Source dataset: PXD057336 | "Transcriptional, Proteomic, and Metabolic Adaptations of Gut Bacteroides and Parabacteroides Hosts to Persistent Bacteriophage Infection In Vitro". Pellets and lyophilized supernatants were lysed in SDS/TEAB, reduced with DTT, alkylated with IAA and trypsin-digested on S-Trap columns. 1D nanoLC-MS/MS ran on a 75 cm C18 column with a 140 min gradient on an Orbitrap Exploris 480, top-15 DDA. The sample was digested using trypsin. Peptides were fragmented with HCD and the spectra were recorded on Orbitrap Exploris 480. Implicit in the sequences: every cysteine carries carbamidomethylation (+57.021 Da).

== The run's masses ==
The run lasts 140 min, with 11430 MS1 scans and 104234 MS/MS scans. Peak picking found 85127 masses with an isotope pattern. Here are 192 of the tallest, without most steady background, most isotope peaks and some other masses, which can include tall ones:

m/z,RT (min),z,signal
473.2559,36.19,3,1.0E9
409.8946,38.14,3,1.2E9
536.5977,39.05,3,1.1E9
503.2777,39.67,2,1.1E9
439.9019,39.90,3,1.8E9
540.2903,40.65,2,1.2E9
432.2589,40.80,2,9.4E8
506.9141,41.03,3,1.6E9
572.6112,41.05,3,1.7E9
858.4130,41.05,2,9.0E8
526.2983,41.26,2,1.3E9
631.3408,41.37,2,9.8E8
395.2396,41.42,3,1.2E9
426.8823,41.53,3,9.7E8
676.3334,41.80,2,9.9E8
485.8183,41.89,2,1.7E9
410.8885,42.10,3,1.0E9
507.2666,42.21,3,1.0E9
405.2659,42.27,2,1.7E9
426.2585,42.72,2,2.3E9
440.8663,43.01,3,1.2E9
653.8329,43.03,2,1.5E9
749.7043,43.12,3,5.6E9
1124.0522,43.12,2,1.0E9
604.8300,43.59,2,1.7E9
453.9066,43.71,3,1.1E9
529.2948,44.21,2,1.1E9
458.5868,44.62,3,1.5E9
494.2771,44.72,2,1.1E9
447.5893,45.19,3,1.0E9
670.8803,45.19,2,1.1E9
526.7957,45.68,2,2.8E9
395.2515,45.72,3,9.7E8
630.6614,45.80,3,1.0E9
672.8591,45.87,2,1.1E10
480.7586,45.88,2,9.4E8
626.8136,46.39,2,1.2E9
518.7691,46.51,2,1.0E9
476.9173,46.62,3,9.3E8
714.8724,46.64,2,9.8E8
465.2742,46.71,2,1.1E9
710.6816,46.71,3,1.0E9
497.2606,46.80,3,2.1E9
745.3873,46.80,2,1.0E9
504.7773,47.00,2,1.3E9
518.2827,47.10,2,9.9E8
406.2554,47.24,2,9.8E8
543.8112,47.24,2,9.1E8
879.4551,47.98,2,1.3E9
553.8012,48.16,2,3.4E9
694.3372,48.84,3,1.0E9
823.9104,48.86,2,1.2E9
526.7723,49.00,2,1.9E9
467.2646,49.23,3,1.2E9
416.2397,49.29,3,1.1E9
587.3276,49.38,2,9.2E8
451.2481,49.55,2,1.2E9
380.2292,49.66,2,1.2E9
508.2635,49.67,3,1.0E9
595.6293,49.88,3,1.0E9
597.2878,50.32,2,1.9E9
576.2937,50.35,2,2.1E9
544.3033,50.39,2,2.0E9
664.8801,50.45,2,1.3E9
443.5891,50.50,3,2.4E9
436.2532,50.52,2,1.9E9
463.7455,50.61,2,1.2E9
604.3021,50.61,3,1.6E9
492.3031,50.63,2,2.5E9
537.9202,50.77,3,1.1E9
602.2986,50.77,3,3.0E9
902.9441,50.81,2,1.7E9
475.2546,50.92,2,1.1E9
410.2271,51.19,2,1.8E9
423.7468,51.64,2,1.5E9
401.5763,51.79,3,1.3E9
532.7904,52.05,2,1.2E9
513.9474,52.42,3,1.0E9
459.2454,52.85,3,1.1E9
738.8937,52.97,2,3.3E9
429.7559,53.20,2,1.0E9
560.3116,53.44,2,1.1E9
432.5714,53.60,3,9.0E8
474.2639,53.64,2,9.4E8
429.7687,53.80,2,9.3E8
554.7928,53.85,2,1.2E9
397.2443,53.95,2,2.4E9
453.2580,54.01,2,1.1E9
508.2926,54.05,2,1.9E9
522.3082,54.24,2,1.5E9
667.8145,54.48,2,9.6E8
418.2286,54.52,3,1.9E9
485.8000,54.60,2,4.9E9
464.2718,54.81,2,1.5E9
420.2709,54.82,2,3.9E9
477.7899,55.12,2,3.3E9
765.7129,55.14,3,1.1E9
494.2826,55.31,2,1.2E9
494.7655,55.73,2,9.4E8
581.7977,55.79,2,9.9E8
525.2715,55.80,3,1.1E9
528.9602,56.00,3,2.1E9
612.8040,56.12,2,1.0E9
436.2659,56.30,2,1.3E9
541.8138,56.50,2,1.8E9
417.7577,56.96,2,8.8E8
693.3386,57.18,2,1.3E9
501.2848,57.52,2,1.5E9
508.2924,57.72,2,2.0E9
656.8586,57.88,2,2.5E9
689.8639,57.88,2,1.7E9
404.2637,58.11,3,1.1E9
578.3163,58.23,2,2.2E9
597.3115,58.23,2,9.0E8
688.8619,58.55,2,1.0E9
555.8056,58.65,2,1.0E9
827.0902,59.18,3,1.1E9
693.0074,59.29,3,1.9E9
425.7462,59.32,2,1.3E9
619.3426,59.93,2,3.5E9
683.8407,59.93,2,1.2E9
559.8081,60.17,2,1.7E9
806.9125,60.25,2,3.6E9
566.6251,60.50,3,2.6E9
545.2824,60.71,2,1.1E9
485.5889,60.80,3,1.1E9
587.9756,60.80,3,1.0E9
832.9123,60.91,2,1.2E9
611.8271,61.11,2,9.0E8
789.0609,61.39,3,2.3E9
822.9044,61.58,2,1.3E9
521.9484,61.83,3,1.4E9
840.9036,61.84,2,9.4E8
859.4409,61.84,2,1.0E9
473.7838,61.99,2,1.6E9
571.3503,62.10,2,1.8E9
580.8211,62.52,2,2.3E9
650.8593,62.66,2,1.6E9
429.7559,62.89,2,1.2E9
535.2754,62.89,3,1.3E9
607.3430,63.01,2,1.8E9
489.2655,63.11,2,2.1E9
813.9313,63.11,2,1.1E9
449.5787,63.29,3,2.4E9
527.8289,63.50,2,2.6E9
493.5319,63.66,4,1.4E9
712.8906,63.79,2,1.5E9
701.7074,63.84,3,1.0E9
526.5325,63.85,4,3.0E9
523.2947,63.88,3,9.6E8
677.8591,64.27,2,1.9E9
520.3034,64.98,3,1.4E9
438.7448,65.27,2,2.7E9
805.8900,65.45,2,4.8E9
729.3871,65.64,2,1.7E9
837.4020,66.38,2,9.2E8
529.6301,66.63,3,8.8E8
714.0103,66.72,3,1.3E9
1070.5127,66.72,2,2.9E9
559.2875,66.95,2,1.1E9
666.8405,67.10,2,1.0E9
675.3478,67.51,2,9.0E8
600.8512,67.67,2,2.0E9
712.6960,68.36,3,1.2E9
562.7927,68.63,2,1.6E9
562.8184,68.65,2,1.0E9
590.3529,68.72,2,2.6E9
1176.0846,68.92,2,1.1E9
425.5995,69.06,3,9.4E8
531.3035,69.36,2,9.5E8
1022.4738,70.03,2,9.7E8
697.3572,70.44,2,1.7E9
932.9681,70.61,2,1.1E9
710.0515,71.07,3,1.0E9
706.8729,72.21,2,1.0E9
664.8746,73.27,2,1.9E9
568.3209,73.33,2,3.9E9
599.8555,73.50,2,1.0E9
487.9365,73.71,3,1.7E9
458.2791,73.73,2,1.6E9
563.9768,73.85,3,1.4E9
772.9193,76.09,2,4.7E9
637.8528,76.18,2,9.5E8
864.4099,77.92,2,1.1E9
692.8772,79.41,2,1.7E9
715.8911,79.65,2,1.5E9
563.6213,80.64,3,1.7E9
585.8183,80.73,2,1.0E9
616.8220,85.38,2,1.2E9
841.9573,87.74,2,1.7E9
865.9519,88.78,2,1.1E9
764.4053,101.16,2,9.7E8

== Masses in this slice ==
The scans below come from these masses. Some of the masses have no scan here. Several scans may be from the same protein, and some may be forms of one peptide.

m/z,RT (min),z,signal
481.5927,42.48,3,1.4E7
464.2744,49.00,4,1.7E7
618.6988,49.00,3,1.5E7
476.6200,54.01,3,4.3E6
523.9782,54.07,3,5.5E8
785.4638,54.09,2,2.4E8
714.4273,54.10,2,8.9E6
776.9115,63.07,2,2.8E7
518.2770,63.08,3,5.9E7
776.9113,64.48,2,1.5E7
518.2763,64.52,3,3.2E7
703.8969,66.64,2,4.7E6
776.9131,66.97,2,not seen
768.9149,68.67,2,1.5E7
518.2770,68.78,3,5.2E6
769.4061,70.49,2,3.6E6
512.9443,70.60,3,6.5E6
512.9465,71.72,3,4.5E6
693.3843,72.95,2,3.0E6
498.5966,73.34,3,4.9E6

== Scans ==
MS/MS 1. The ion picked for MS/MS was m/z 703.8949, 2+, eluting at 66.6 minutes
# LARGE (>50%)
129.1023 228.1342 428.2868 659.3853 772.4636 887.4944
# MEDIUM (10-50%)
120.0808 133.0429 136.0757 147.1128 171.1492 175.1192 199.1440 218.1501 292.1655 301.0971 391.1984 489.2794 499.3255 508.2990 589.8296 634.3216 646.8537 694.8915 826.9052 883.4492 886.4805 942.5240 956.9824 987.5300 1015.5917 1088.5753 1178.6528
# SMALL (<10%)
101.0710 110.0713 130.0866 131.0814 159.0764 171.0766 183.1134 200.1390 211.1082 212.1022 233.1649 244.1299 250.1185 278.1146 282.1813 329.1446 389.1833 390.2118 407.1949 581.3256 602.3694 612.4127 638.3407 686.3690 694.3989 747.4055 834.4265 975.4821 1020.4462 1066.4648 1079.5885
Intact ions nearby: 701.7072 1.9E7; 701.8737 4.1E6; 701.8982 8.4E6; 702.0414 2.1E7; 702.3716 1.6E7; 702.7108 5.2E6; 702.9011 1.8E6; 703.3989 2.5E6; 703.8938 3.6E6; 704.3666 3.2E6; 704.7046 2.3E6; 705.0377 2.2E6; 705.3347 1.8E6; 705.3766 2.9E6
Fragment matches: y1 = 175.1192; y3 = 390.2118; y4 = 489.2794; y5 = 602.3694; y6 = 659.3853; y7 = 772.4636; y8 = 887.4944; y9 = 1015.5917; y9++ = 508.2990; y10 = 1178.6528; y10++ = 589.8296; y11++ = 646.8537; b2 = 228.1342; b3 = 391.1984; b5 = 634.3216; b6 = 747.4055; y11-NH3++ = 638.3407; b2-NH3 = 211.1082; a2 = 200.1390; internal KD = 244.1299; internal NY-CO = 250.1185; internal NY = 278.1146; internal YK = 292.1655; internal YKD = 407.1949; immonium Y = 136.0757
Shortlist:
* INYKDLGLVNTR via the M+1 peak [99%]
From: fructose-bisphosphate aldolase (DW712_15390, A0A139KYC6, Bacteroides intestinalis)

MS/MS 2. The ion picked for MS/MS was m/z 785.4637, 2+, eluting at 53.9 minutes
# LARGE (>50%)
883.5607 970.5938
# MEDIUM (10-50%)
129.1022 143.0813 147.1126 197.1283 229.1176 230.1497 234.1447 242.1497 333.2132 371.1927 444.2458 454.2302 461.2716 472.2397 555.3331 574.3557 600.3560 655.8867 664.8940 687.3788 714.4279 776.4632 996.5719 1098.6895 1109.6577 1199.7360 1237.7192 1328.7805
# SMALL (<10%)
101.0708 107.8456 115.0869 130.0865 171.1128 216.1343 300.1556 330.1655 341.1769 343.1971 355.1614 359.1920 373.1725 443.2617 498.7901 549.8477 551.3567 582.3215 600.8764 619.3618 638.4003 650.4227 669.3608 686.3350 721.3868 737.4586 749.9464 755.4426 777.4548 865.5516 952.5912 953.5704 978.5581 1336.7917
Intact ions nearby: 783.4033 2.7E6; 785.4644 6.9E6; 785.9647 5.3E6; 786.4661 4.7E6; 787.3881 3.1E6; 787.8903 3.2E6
Fragment matches: y1 = 147.1126; y2 = 234.1447; y3 = 333.2132; y4 = 461.2716; y5 = 574.3557; y8 = 883.5607; y9 = 970.5938; y10 = 1098.6895; y10++ = 549.8477; y11 = 1199.7360; y12 = 1328.7805; y12++ = 664.8940; y13++ = 714.4279; y14++ = 749.9464; b2 = 143.0813; b3 = 242.1497; b4 = 371.1927; b5 = 472.2397; b10 = 996.5719; b10++ = 498.7901; b11 = 1109.6577; b11++ = 555.3331; b12 = 1237.7192; b12++ = 619.3618; b13 = 1336.7917; y1-H2O = 129.1022; y1-NH3 = 130.0865; y2-H2O = 216.1343; y4-H2O = 443.2617; y4-NH3 = 444.2458; y8-H2O = 865.5516; y9-H2O = 952.5912; y9-NH3 = 953.5704; y12-H2O++ = 655.8867; b5-H2O = 454.2302; b6-H2O = 582.3215; b7-H2O = 669.3608; b10-H2O = 978.5581; a2 = 115.0869; a4 = 343.1971; parent-H2O++ = 776.4632; internal AV = 171.1128; internal PV = 197.1283; internal VE = 229.1176; internal TK = 230.1497; internal AVE = 300.1556; internal VET = 330.1655; internal ETK = 359.1920; internal PVILQ = 551.3567; internal PVILQV = 650.4227; immonium Q = 101.0708
Shortlist:
* AAVETKSPVILQVSK [99%]
From: fructose-bisphosphate aldolase (DW712_15390, A0A139KYC6, Bacteroides intestinalis)

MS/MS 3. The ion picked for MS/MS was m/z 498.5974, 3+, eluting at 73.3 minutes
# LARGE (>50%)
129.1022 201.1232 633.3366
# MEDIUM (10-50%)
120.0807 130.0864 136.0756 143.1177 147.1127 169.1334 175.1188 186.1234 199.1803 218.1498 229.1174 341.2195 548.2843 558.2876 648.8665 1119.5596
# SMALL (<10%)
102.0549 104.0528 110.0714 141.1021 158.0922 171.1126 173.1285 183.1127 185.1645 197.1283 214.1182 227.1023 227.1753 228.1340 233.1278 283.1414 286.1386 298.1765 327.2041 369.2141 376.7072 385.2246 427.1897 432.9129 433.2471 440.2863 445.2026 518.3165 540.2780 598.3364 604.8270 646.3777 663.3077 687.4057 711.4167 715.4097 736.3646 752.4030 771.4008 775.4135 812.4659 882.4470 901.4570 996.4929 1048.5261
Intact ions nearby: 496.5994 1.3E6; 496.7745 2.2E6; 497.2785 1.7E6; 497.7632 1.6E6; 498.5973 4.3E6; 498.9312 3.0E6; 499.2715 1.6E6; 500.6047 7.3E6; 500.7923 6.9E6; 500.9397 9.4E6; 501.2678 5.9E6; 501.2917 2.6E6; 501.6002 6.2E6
Fragment matches: y1 = 147.1127; y2 = 218.1498; y3++ = 183.1127; y7 = 882.4470; y8 = 996.4929; y9++ = 548.2843; y10++ = 604.8270; y11++ = 633.3366; b2 = 229.1174; b3 = 286.1386; y1-H2O = 129.1022; y1-NH3 = 130.0864; a2 = 201.1232; internal LVN = 327.2041; immonium E = 102.0549; immonium M = 104.0528; immonium F = 120.0807
Shortlist:
* DLGLVNTREMFAK [99%]
From: fructose-bisphosphate aldolase (DW712_15390, A0A139KYC6, Bacteroides intestinalis)

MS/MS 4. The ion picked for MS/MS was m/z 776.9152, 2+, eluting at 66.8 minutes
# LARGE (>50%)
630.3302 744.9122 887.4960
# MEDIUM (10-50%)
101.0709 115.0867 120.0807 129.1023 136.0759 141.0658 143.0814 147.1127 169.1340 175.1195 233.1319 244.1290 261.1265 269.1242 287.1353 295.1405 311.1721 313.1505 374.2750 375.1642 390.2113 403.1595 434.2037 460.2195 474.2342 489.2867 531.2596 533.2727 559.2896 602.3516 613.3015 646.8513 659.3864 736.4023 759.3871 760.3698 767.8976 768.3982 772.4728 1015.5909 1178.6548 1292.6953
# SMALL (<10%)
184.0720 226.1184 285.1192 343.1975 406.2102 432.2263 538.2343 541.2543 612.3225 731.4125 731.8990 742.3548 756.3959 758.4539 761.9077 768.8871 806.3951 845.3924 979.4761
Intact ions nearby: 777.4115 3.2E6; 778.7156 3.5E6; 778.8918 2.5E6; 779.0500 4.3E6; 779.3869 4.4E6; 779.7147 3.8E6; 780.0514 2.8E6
Fragment matches: y1 = 175.1195; y3 = 390.2113; y4 = 489.2867; y6 = 659.3864; y7 = 772.4728; y8 = 887.4960; y9 = 1015.5909; y10 = 1178.6548; y11 = 1292.6953; y11++ = 646.8513; b2 = 261.1265; b3 = 375.1642; b4 = 538.2343; b3-CH4SO = 311.1721; b4-CH4SO = 474.2342; b11-H2O++ = 630.3302; a2 = 233.1319; parent-CH4SO++ = 744.9122; parent-H2O++ = 767.8976; parent-NH3++ = 768.3982; internal KD = 244.1290; internal NYK = 406.2102; immonium Y = 136.0759
Shortlist:
* M[Oxidation]INYKDLGLVNTR [99%]
From: fructose-bisphosphate aldolase (DW712_15390, A0A139KYC6, Bacteroides intestinalis)

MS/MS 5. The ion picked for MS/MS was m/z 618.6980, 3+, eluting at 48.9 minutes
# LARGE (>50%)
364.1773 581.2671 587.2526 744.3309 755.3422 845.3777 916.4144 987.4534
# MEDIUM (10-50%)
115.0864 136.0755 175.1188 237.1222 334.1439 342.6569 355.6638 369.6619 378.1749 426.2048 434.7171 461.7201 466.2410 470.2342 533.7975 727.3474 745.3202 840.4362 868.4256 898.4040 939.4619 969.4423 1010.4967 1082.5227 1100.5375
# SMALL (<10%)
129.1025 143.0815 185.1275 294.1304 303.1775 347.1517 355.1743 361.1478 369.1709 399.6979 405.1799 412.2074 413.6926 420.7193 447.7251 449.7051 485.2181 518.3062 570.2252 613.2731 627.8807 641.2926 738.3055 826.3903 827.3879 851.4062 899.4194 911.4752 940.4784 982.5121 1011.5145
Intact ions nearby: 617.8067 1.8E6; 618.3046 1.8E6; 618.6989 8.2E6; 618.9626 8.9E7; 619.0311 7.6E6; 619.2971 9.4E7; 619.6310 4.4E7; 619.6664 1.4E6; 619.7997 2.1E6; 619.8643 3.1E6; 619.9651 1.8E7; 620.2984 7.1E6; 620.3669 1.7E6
Fragment matches: y1 = 175.1188; y3 = 303.1775; y5 = 518.3062; y12++ = 627.8807; b2 = 143.0815; a2 = 115.0864
Shortlist:
* AAVETKSPVILQVSKGAR [90%]
From: fructose-bisphosphate aldolase (DW712_15390, A0A139KYC6, Bacteroides intestinalis)
Probable second peptide in the scan: NSDRNPALAATYDYQR [z=3] - y3 = 466.2410; y4 = 581.2671; b5 = 587.2526; y5 = 744.3309; b7 = 755.3422; y6 = 845.3777; b8 = 868.4256; y7 = 916.4144; b9 = 939.4619; y8 = 987.4534; b10 = 1010.4967; y9 = 1100.5375

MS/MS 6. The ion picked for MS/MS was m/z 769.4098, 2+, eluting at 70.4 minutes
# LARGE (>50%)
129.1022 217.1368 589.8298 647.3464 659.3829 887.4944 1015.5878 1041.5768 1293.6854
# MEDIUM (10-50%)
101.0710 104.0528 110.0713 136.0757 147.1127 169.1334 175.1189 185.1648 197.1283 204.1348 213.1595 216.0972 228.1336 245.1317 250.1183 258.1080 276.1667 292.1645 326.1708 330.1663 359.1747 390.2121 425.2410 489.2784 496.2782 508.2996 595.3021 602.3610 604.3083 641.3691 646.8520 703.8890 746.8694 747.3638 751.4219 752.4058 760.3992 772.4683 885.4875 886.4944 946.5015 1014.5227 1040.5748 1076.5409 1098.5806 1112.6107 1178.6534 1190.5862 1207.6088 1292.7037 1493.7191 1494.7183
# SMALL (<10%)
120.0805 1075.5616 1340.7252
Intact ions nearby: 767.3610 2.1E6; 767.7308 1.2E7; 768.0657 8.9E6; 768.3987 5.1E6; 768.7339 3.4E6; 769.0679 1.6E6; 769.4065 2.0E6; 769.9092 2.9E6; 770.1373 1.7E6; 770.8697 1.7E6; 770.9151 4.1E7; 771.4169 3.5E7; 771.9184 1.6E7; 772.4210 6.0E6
Against scan 4, this peptide measures about 15.01 Da lighter. Recurring here: scan 4's y1, y3, y4, y6, y7, y8, y9 and y10.
Fragment matches: y1 = 175.1189; y2 = 276.1667; y3 = 390.2121; y4 = 489.2784; y5 = 602.3610; y6 = 659.3829; y7 = 772.4683; y8 = 887.4944; y9 = 1015.5878; y9++ = 508.2996; y10 = 1178.6534; y10++ = 589.8298; y11 = 1293.6854; y11++ = 647.3464; y12++ = 703.8890; b2 = 245.1317; y6-H2O = 641.3691; a2 = 217.1368; parent-H2O++ = 760.3992; internal LV-CO = 185.1648; internal LV = 213.1595; internal NT = 216.0972; internal YK = 292.1645; immonium M = 104.0528; immonium Y = 136.0757
Shortlist:
* MIN[Deamidated]YKDLGLVNTR [65%]
* MINYKDLGLVNTR via the M+1 peak [35%]
The 1 Da shift has two readings: isotope or deamidation.
From: fructose-bisphosphate aldolase (DW712_15390, A0A139KYC6, Bacteroides intestinalis)

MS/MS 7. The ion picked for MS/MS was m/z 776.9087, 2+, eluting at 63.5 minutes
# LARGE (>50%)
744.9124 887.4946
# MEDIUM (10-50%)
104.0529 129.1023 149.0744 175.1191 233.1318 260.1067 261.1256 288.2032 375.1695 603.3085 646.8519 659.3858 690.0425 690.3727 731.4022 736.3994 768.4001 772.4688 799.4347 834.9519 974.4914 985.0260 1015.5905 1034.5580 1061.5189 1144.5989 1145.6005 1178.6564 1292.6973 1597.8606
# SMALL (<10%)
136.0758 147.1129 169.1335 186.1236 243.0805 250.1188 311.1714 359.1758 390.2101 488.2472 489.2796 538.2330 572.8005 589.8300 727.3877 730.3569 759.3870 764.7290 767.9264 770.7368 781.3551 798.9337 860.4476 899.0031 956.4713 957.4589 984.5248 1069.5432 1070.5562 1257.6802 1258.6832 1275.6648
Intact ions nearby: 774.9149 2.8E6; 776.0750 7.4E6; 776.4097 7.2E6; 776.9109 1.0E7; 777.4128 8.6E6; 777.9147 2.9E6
The same precursor as scan 4, but 3 min earlier. Shared peaks include that scan's y4, y6, y7, y8, y9, y10, y11 and y11++.
Fragment matches: y1 = 175.1191; y3 = 390.2101; y4 = 489.2796; y6 = 659.3858; y7 = 772.4688; y8 = 887.4946; y9 = 1015.5905; y10 = 1178.6564; y10++ = 589.8300; y11 = 1292.6973; y11++ = 646.8519; b2 = 261.1256; b3 = 375.1695; b4 = 538.2330; b6 = 781.3551; y11-NH3 = 1275.6648; b3-CH4SO = 311.1714; b10-H2O = 1145.6005; a2 = 233.1318; parent-CH4SO++ = 744.9124; parent-NH3++ = 768.4001; immonium M = 104.0529; immonium Y = 136.0758
Shortlist:
* M[Oxidation]INYKDLGLVNTR [99%]
From: fructose-bisphosphate aldolase (DW712_15390, A0A139KYC6, Bacteroides intestinalis)
Probable second peptide in the scan: MQVGDKAPEILGINEKGEEIR [z=3] - b2 = 260.1067; y2 = 288.2032; b3 = 359.1758; y5 = 603.3085; b7 = 730.3569; y6 = 731.4022; y7 = 860.4476; y8 = 974.4914; y10 = 1144.5989; y11 = 1257.6802

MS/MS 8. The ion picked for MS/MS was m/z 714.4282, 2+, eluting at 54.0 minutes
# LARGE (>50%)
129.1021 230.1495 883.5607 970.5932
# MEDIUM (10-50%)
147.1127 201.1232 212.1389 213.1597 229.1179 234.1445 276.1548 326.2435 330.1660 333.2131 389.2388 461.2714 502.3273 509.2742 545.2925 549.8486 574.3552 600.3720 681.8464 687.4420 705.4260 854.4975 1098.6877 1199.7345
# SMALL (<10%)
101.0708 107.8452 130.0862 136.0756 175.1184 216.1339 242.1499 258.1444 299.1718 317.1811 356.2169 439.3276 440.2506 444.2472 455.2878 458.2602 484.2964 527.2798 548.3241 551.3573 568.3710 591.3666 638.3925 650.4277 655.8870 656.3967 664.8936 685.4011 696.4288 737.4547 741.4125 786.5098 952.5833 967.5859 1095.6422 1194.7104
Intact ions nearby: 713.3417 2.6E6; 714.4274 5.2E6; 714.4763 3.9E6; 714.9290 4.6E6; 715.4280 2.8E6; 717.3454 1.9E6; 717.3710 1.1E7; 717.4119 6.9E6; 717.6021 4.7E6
Against scan 2, the neutral mass is about 142.07 Da lighter. The two peak together, so the shorter may have broken off the longer in the ion source. Recurring here: that scan's y4, y5, y8, y9, y10, y10++, y11 and y12++. Moved by the same mass, divided by the ion's charge: that scan's b4 to 229.1179 (b2 here), b5 to 330.1660 (b3 here), b10 to 854.4975 (b8 here), b11 to 967.5859 (b9 here), b11++ to 484.2964 (b9++ here).
Fragment matches: y1 = 147.1127; y2 = 234.1445; y3 = 333.2131; y4 = 461.2714; y5 = 574.3552; y6 = 687.4420; y7 = 786.5098; y8 = 883.5607; y9 = 970.5932; y10 = 1098.6877; y10++ = 549.8486; y11 = 1199.7345; y11++ = 600.3720; y12++ = 664.8936; b2 = 229.1179; b3 = 330.1660; b4 = 458.2602; b5 = 545.2925; b7 = 741.4125; b8 = 854.4975; b9 = 967.5859; b9++ = 484.2964; b10 = 1095.6422; b10++ = 548.3241; b11 = 1194.7104; y1-H2O = 129.1021; y1-NH3 = 130.0862; y2-H2O = 216.1339; y4-NH3 = 444.2472; y9-H2O = 952.5833; y11-H2O++ = 591.3666; y12-H2O++ = 655.8870; b4-H2O = 440.2506; b5-H2O = 527.2798; a2 = 201.1232; parent-H2O++ = 705.4260; internal TK-H2O = 212.1389; internal VI = 213.1597; internal TK = 230.1495; internal LQ = 242.1499; internal TKS-H2O = 299.1718; internal TKS = 317.1811; internal VIL = 326.2435; internal PVILQ = 551.3573; internal PVILQV = 650.4277; immonium Q = 101.0708
Shortlist:
* VETKSPVILQVSK [99%]
From: fructose-bisphosphate aldolase (DW712_15390, A0A139KYC6, Bacteroides intestinalis)

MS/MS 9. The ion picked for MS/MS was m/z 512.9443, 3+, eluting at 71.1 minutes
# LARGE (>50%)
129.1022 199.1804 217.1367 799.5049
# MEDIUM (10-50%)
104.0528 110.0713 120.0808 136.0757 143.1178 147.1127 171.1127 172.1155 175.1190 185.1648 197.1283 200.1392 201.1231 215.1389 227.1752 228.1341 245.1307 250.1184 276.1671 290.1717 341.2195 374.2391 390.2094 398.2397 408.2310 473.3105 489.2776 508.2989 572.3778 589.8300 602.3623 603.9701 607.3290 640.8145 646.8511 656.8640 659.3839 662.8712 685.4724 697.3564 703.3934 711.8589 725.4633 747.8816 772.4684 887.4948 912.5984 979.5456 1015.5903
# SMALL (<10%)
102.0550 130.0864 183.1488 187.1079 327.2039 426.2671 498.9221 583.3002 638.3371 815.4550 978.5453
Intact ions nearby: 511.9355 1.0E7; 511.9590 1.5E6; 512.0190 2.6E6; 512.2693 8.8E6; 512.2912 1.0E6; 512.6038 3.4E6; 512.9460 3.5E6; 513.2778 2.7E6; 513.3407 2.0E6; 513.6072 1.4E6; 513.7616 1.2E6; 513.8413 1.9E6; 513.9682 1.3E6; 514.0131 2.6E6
Relative to scan 7, the neutral mass is about 15.99 Da lighter. Recurring here: scan 7's y3, y4, y6, y7, y8, y9, y10++ and y11++. Moved by the same mass: that scan's b2 to 245.1307.
Fragment matches: y1 = 175.1190; y2 = 276.1671; y3 = 390.2094; y4 = 489.2776; y5 = 602.3623; y6 = 659.3839; y7 = 772.4684; y8 = 887.4948; y9 = 1015.5903; y9++ = 508.2989; y10++ = 589.8300; y11++ = 646.8511; y12++ = 703.3934; b2 = 245.1307; y11-NH3++ = 638.3371; a2 = 217.1367; internal LVN = 327.2039; immonium M = 104.0528; immonium Y = 136.0757
Shortlist:
* MINYKDLGLVNTR [99%]
From: fructose-bisphosphate aldolase (DW712_15390, A0A139KYC6, Bacteroides intestinalis)
Probable second peptide in the scan: ILNIVVVQK [z=2] - y1 = 147.1127; b2 = 227.1752; b3 = 341.2195; y3 = 374.2391; y4 = 473.3105; y5 = 572.3778; y7 = 799.5049

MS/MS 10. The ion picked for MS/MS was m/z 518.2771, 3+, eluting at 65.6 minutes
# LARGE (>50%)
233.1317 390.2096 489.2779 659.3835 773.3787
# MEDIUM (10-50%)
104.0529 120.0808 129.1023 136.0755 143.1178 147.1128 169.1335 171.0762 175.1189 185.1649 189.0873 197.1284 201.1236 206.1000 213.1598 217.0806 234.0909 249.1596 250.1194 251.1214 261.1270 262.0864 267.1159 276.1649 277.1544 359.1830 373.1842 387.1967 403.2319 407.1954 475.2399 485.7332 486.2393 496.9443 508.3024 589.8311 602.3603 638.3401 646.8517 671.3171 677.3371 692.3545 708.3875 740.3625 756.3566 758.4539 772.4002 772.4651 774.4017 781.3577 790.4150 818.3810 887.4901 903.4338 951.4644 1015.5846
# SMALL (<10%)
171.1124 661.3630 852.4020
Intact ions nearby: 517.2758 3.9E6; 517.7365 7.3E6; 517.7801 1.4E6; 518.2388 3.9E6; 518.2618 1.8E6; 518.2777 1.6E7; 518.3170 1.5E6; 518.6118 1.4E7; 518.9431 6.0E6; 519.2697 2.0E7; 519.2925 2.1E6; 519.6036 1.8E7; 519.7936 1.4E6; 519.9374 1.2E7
The same neutral mass as scan 4, in a different charge state. Recurring here: that scan's y1, y3, y4, y6, y7, y8, y9 and y11++.
Fragment matches: y1 = 175.1189; y2 = 276.1649; y3 = 390.2096; y4 = 489.2779; y5 = 602.3603; y6 = 659.3835; y7 = 772.4651; y8 = 887.4901; y9 = 1015.5846; y9++ = 508.3024; y10++ = 589.8311; y11++ = 646.8517; b2 = 261.1270; b6 = 781.3577; b8 = 951.4644; y3-NH3 = 373.1842; y11-NH3++ = 638.3401; b2-CH4SO = 197.1284; a2 = 233.1317; parent-CH4SO+++ = 496.9443; internal LG-CO = 143.1178; internal LG = 171.1124; internal LV-CO = 185.1649; internal LV = 213.1598; internal YKD = 407.1954; immonium M = 104.0529; immonium Y = 136.0755
Shortlist:
* M[Oxidation]INYKDLGLVNTR [99%]
From: fructose-bisphosphate aldolase (DW712_15390, A0A139KYC6, Bacteroides intestinalis)

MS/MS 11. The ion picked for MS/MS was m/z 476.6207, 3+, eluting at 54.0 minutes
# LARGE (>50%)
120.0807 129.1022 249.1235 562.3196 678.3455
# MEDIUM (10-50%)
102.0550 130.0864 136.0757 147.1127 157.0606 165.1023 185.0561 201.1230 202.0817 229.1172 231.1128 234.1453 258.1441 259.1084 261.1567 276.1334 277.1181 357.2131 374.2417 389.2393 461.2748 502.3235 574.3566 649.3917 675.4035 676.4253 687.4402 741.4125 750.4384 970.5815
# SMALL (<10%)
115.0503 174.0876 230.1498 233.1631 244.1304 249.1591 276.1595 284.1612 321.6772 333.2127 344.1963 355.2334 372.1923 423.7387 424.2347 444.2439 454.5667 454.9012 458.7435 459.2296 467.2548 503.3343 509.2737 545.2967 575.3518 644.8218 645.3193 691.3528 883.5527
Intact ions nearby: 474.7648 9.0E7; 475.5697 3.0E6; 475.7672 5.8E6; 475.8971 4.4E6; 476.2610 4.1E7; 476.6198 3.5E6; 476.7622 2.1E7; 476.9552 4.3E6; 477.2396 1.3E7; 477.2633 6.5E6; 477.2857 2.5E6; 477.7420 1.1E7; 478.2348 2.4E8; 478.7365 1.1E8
Same neutral mass as scan 8, at another charge and at about the same time. Recurring here: scan 8's y1, y2, y3, y4, y5, y6, y8 and y9.
Fragment matches: y1 = 147.1127; y2 = 234.1453; y3 = 333.2127; y4 = 461.2748; y5 = 574.3566; y6 = 687.4402; y8 = 883.5527; y9 = 970.5815; b2 = 229.1172; b5 = 545.2967; b6++ = 321.6772; b7 = 741.4125; y1-H2O = 129.1022; y1-NH3 = 130.0864; y4-NH3 = 444.2439; a2 = 201.1230; immonium E = 102.0550
Shortlist:
* VETKSPVILQVSK [99%]
From: fructose-bisphosphate aldolase (DW712_15390, A0A139KYC6, Bacteroides intestinalis)

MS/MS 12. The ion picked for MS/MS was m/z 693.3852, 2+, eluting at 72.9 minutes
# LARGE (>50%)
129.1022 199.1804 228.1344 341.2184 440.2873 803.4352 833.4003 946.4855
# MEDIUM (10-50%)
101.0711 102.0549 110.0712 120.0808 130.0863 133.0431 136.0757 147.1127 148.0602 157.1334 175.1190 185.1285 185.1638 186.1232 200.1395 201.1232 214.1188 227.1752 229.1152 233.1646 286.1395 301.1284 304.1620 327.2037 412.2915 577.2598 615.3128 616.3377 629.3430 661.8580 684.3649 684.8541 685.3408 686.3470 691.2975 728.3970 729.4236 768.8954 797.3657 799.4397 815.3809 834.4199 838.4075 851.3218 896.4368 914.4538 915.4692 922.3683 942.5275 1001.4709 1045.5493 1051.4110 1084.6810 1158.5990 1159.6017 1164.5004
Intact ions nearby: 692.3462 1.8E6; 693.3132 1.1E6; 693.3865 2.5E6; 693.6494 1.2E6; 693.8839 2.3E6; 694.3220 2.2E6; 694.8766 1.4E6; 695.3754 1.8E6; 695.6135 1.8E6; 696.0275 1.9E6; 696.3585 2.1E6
Fragment matches: y1 = 148.0602; y8 = 833.4003; y9 = 946.4855; y10 = 1045.5493; y11 = 1159.6017; b2 = 227.1752; b3 = 341.2184; b4 = 440.2873; a2 = 199.1804; a4 = 412.2915; internal LNV = 327.2037; immonium E = 102.0549
Shortlist:
* ILNVLGSDNKLAE [90%]
From: a variant or close relative of fructose-bisphosphate aldolase (DW712_15390, A0A139KYC6, Bacteroides intestinalis)
Probable second peptide in the scan: VGEEAVETVIEACNGTDER [z=3] - y1 = 175.1190; b3 = 286.1395; y2 = 304.1620; y5 = 577.2598; y6 = 691.2975; b8 = 815.3809; y8 = 922.3683; y9 = 1051.4110; y10 = 1164.5004

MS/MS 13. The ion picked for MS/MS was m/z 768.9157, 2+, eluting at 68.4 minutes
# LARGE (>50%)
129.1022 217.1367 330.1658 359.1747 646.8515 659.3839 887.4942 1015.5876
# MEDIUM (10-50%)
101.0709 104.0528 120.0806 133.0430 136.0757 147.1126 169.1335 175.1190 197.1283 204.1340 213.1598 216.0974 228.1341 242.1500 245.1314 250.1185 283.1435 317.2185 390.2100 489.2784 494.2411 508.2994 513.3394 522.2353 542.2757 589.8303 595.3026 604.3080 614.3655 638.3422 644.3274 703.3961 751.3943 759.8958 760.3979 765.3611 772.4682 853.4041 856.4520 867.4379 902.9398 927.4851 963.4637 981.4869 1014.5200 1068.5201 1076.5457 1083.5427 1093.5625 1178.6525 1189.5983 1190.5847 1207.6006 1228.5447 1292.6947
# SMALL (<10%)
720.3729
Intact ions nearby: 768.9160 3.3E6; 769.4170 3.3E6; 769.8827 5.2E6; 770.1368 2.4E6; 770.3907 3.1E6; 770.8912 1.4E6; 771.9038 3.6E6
The same neutral mass as scan 9, at another charge, but 3 min earlier. The peaks in common include scan 9's y6, y7, y8, y9, y9++, y10++, y11++ and y12++.
Fragment matches: y1 = 175.1190; y3 = 390.2100; y4 = 489.2784; y6 = 659.3839; y7 = 772.4682; y8 = 887.4942; y9 = 1015.5876; y9++ = 508.2994; y10 = 1178.6525; y10++ = 589.8303; y11 = 1292.6947; y11++ = 646.8515; y12++ = 703.3961; b2 = 245.1314; b3 = 359.1747; b4 = 522.2353; b6 = 765.3611; y11-NH3++ = 638.3422; a2 = 217.1367; a4 = 494.2411; parent-NH3++ = 760.3979; internal LV = 213.1598; internal IN = 228.1341; immonium M = 104.0528; immonium Y = 136.0757
Shortlist:
* MINYKDLGLVNTR [99%]
From: fructose-bisphosphate aldolase (DW712_15390, A0A139KYC6, Bacteroides intestinalis)
Probable second peptide in the scan: SQAEKVGDNYDKIEQVASVSANNDPVIGK [z=4] - y1 = 147.1126; y2 = 204.1340; b2 = 216.0974; y3 = 317.2185; y5 = 513.3394; y8 = 856.4520; y9 = 927.4851; y10 = 1014.5200

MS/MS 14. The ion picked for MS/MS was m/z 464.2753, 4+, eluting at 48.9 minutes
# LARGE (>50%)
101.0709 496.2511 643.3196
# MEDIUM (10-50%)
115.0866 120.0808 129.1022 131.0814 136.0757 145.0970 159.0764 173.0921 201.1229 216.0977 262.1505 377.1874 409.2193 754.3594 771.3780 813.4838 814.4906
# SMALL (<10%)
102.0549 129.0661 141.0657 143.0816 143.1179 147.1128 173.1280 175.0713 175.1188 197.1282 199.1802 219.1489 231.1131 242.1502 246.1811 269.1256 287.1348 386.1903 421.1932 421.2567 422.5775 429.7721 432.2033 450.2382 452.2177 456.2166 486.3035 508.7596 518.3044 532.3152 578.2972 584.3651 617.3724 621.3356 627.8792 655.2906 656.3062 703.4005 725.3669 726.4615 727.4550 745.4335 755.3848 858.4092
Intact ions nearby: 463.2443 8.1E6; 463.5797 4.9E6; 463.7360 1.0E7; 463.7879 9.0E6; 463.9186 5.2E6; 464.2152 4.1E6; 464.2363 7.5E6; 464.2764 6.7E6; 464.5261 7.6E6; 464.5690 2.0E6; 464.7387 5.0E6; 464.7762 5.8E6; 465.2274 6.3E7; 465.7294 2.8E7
Same neutral mass as scan 5, at another charge and at about the same time. Recurring here: scan 5's b2, y1, y5 and y12++.
Fragment matches: y1 = 175.1188; y5 = 518.3044; y6 = 617.3724; y7 = 745.4335; y9++ = 486.3035; y11++ = 584.3651; y12++ = 627.8792; b2 = 143.0816; b3 = 242.1502; b14-H2O++ = 703.4005; a2 = 115.0866; immonium Q = 101.0709; immonium E = 102.0549
Shortlist:
* AAVETKSPVILQVSKGAR [90%]
From: fructose-bisphosphate aldolase (DW712_15390, A0A139KYC6, Bacteroides intestinalis)
Probable second peptide in the scan: ASQFSFSR [z=2] - b2 = 159.0764; y2 = 262.1505; b3 = 287.1348; y3 = 409.2193; y4 = 496.2511; y5 = 643.3196; y6 = 771.3780; y7 = 858.4092

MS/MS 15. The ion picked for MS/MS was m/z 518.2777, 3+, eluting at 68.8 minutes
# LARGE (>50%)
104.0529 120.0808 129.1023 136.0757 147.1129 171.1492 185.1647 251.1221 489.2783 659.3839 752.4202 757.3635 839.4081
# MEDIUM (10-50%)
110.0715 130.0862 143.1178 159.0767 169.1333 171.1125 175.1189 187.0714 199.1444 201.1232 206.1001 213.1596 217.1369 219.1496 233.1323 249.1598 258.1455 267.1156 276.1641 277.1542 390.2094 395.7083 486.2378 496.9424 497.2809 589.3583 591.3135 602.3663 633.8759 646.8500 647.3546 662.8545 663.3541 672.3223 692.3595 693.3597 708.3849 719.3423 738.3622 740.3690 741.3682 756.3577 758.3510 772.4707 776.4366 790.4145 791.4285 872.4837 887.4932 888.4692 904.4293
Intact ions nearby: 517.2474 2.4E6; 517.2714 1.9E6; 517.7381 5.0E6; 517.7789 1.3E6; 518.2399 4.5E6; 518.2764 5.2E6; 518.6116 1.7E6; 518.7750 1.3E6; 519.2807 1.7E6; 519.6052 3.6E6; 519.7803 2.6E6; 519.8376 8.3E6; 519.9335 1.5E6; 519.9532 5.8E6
Same precursor as scan 10, but 3 min later. Recurring here: that scan's y2, y3, y4, y5, y6, y7, y8 and y11++.
Fragment matches: y1 = 175.1189; y2 = 276.1641; y3 = 390.2094; y4 = 489.2783; y5 = 602.3663; y6 = 659.3839; y7 = 772.4707; y8 = 887.4932; y11++ = 646.8500; a2 = 233.1323; parent-CH4SO+++ = 496.9424; immonium M = 104.0529; immonium Y = 136.0757; parent-CH4SO+++ 13C = 497.2809; y11++ 13C = 647.3546
Shortlist:
* M[Oxidation]INYKDLGLVNTR [99%]
From: fructose-bisphosphate aldolase (DW712_15390, A0A139KYC6, Bacteroides intestinalis)

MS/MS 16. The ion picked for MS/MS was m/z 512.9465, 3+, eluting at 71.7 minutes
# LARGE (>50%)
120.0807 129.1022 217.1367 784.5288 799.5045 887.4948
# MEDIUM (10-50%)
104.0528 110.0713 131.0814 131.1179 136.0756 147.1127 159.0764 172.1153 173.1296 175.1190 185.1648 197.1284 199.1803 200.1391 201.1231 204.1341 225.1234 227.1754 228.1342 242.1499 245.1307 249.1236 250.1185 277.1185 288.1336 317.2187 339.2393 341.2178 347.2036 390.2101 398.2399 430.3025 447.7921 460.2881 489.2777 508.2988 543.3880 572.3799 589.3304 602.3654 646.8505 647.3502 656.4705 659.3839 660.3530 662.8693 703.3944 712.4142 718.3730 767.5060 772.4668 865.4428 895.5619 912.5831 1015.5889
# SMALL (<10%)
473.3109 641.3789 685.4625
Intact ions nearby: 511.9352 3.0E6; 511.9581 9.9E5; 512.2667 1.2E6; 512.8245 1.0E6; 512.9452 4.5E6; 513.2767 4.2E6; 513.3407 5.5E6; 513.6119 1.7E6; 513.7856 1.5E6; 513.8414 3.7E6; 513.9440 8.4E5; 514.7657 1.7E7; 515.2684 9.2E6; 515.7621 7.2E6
Same neutral mass as scan 13, at another charge, but 3 min later. Recurring here: scan 13's y4, y6, y7, y8, y9, y9++, y11++ and y12++.
Fragment matches: y1 = 175.1190; y3 = 390.2101; y4 = 489.2777; y5 = 602.3654; y6 = 659.3839; y7 = 772.4668; y8 = 887.4948; y9 = 1015.5889; y9++ = 508.2988; y11++ = 646.8505; y12++ = 703.3944; b2 = 245.1307; y6-H2O = 641.3789; a2 = 217.1367; immonium M = 104.0528; immonium Y = 136.0756; y11++ 13C = 647.3502
Shortlist:
* MINYKDLGLVNTR [99%]
From: fructose-bisphosphate aldolase (DW712_15390, A0A139KYC6, Bacteroides intestinalis)
Probable second peptide in the scan: ILNIVVVQK [z=2] - y1 = 147.1127; b2 = 227.1754; b3 = 341.2178; y4 = 473.3109; y5 = 572.3799; y6 = 685.4625; y7 = 799.5045; y8 = 912.5831

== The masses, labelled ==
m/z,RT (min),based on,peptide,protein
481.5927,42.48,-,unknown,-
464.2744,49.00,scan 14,AAVETKSPVILQVSKGAR,fructose-bisphosphate aldolase (A0A139KYC6)
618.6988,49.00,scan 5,AAVETKSPVILQVSKGAR,fructose-bisphosphate aldolase (A0A139KYC6)
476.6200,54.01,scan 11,VETKSPVILQVSK,fructose-bisphosphate aldolase (A0A139KYC6)
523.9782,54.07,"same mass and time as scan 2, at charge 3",AAVETKSPVILQVSK,fructose-bisphosphate aldolase (A0A139KYC6)
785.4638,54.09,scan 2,AAVETKSPVILQVSK,fructose-bisphosphate aldolase (A0A139KYC6)
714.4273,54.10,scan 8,VETKSPVILQVSK,fructose-bisphosphate aldolase (A0A139KYC6)
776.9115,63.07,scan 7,M[Oxidation]INYKDLGLVNTR,fructose-bisphosphate aldolase (A0A139KYC6)
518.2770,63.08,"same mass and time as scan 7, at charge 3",M[Oxidation]INYKDLGLVNTR,fructose-bisphosphate aldolase (A0A139KYC6)
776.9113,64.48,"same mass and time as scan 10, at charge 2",M[Oxidation]INYKDLGLVNTR,fructose-bisphosphate aldolase (A0A139KYC6)
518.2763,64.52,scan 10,M[Oxidation]INYKDLGLVNTR,fructose-bisphosphate aldolase (A0A139KYC6)
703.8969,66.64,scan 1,INYKDLGLVNTR via the M+1 peak,fructose-bisphosphate aldolase (A0A139KYC6)
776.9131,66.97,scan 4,M[Oxidation]INYKDLGLVNTR,fructose-bisphosphate aldolase (A0A139KYC6)
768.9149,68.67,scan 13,MINYKDLGLVNTR,fructose-bisphosphate aldolase (A0A139KYC6)
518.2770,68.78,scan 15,M[Oxidation]INYKDLGLVNTR,fructose-bisphosphate aldolase (A0A139KYC6)
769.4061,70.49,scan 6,MIN[Deamidated]YKDLGLVNTR (uncertain),fructose-bisphosphate aldolase (A0A139KYC6)
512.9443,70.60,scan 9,MINYKDLGLVNTR,fructose-bisphosphate aldolase (A0A139KYC6)
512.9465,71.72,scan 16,MINYKDLGLVNTR,fructose-bisphosphate aldolase (A0A139KYC6)
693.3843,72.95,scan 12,ILNVLGSDNKLAE,a variant or close relative of fructose-bisphosphate aldolase (A0A139KYC6)
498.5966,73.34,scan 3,DLGLVNTREMFAK,fructose-bisphosphate aldolase (A0A139KYC6)

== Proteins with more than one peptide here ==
- Scans 1, 2, 3, 4, 5, 6, 7, 8, 9, 10, 11, 12, 13, 14, 15 and 16: 7 peptides of fructose-bisphosphate aldolase (DW712_15390, A0A139KYC6, Bacteroides intestinalis) or of its close relatives.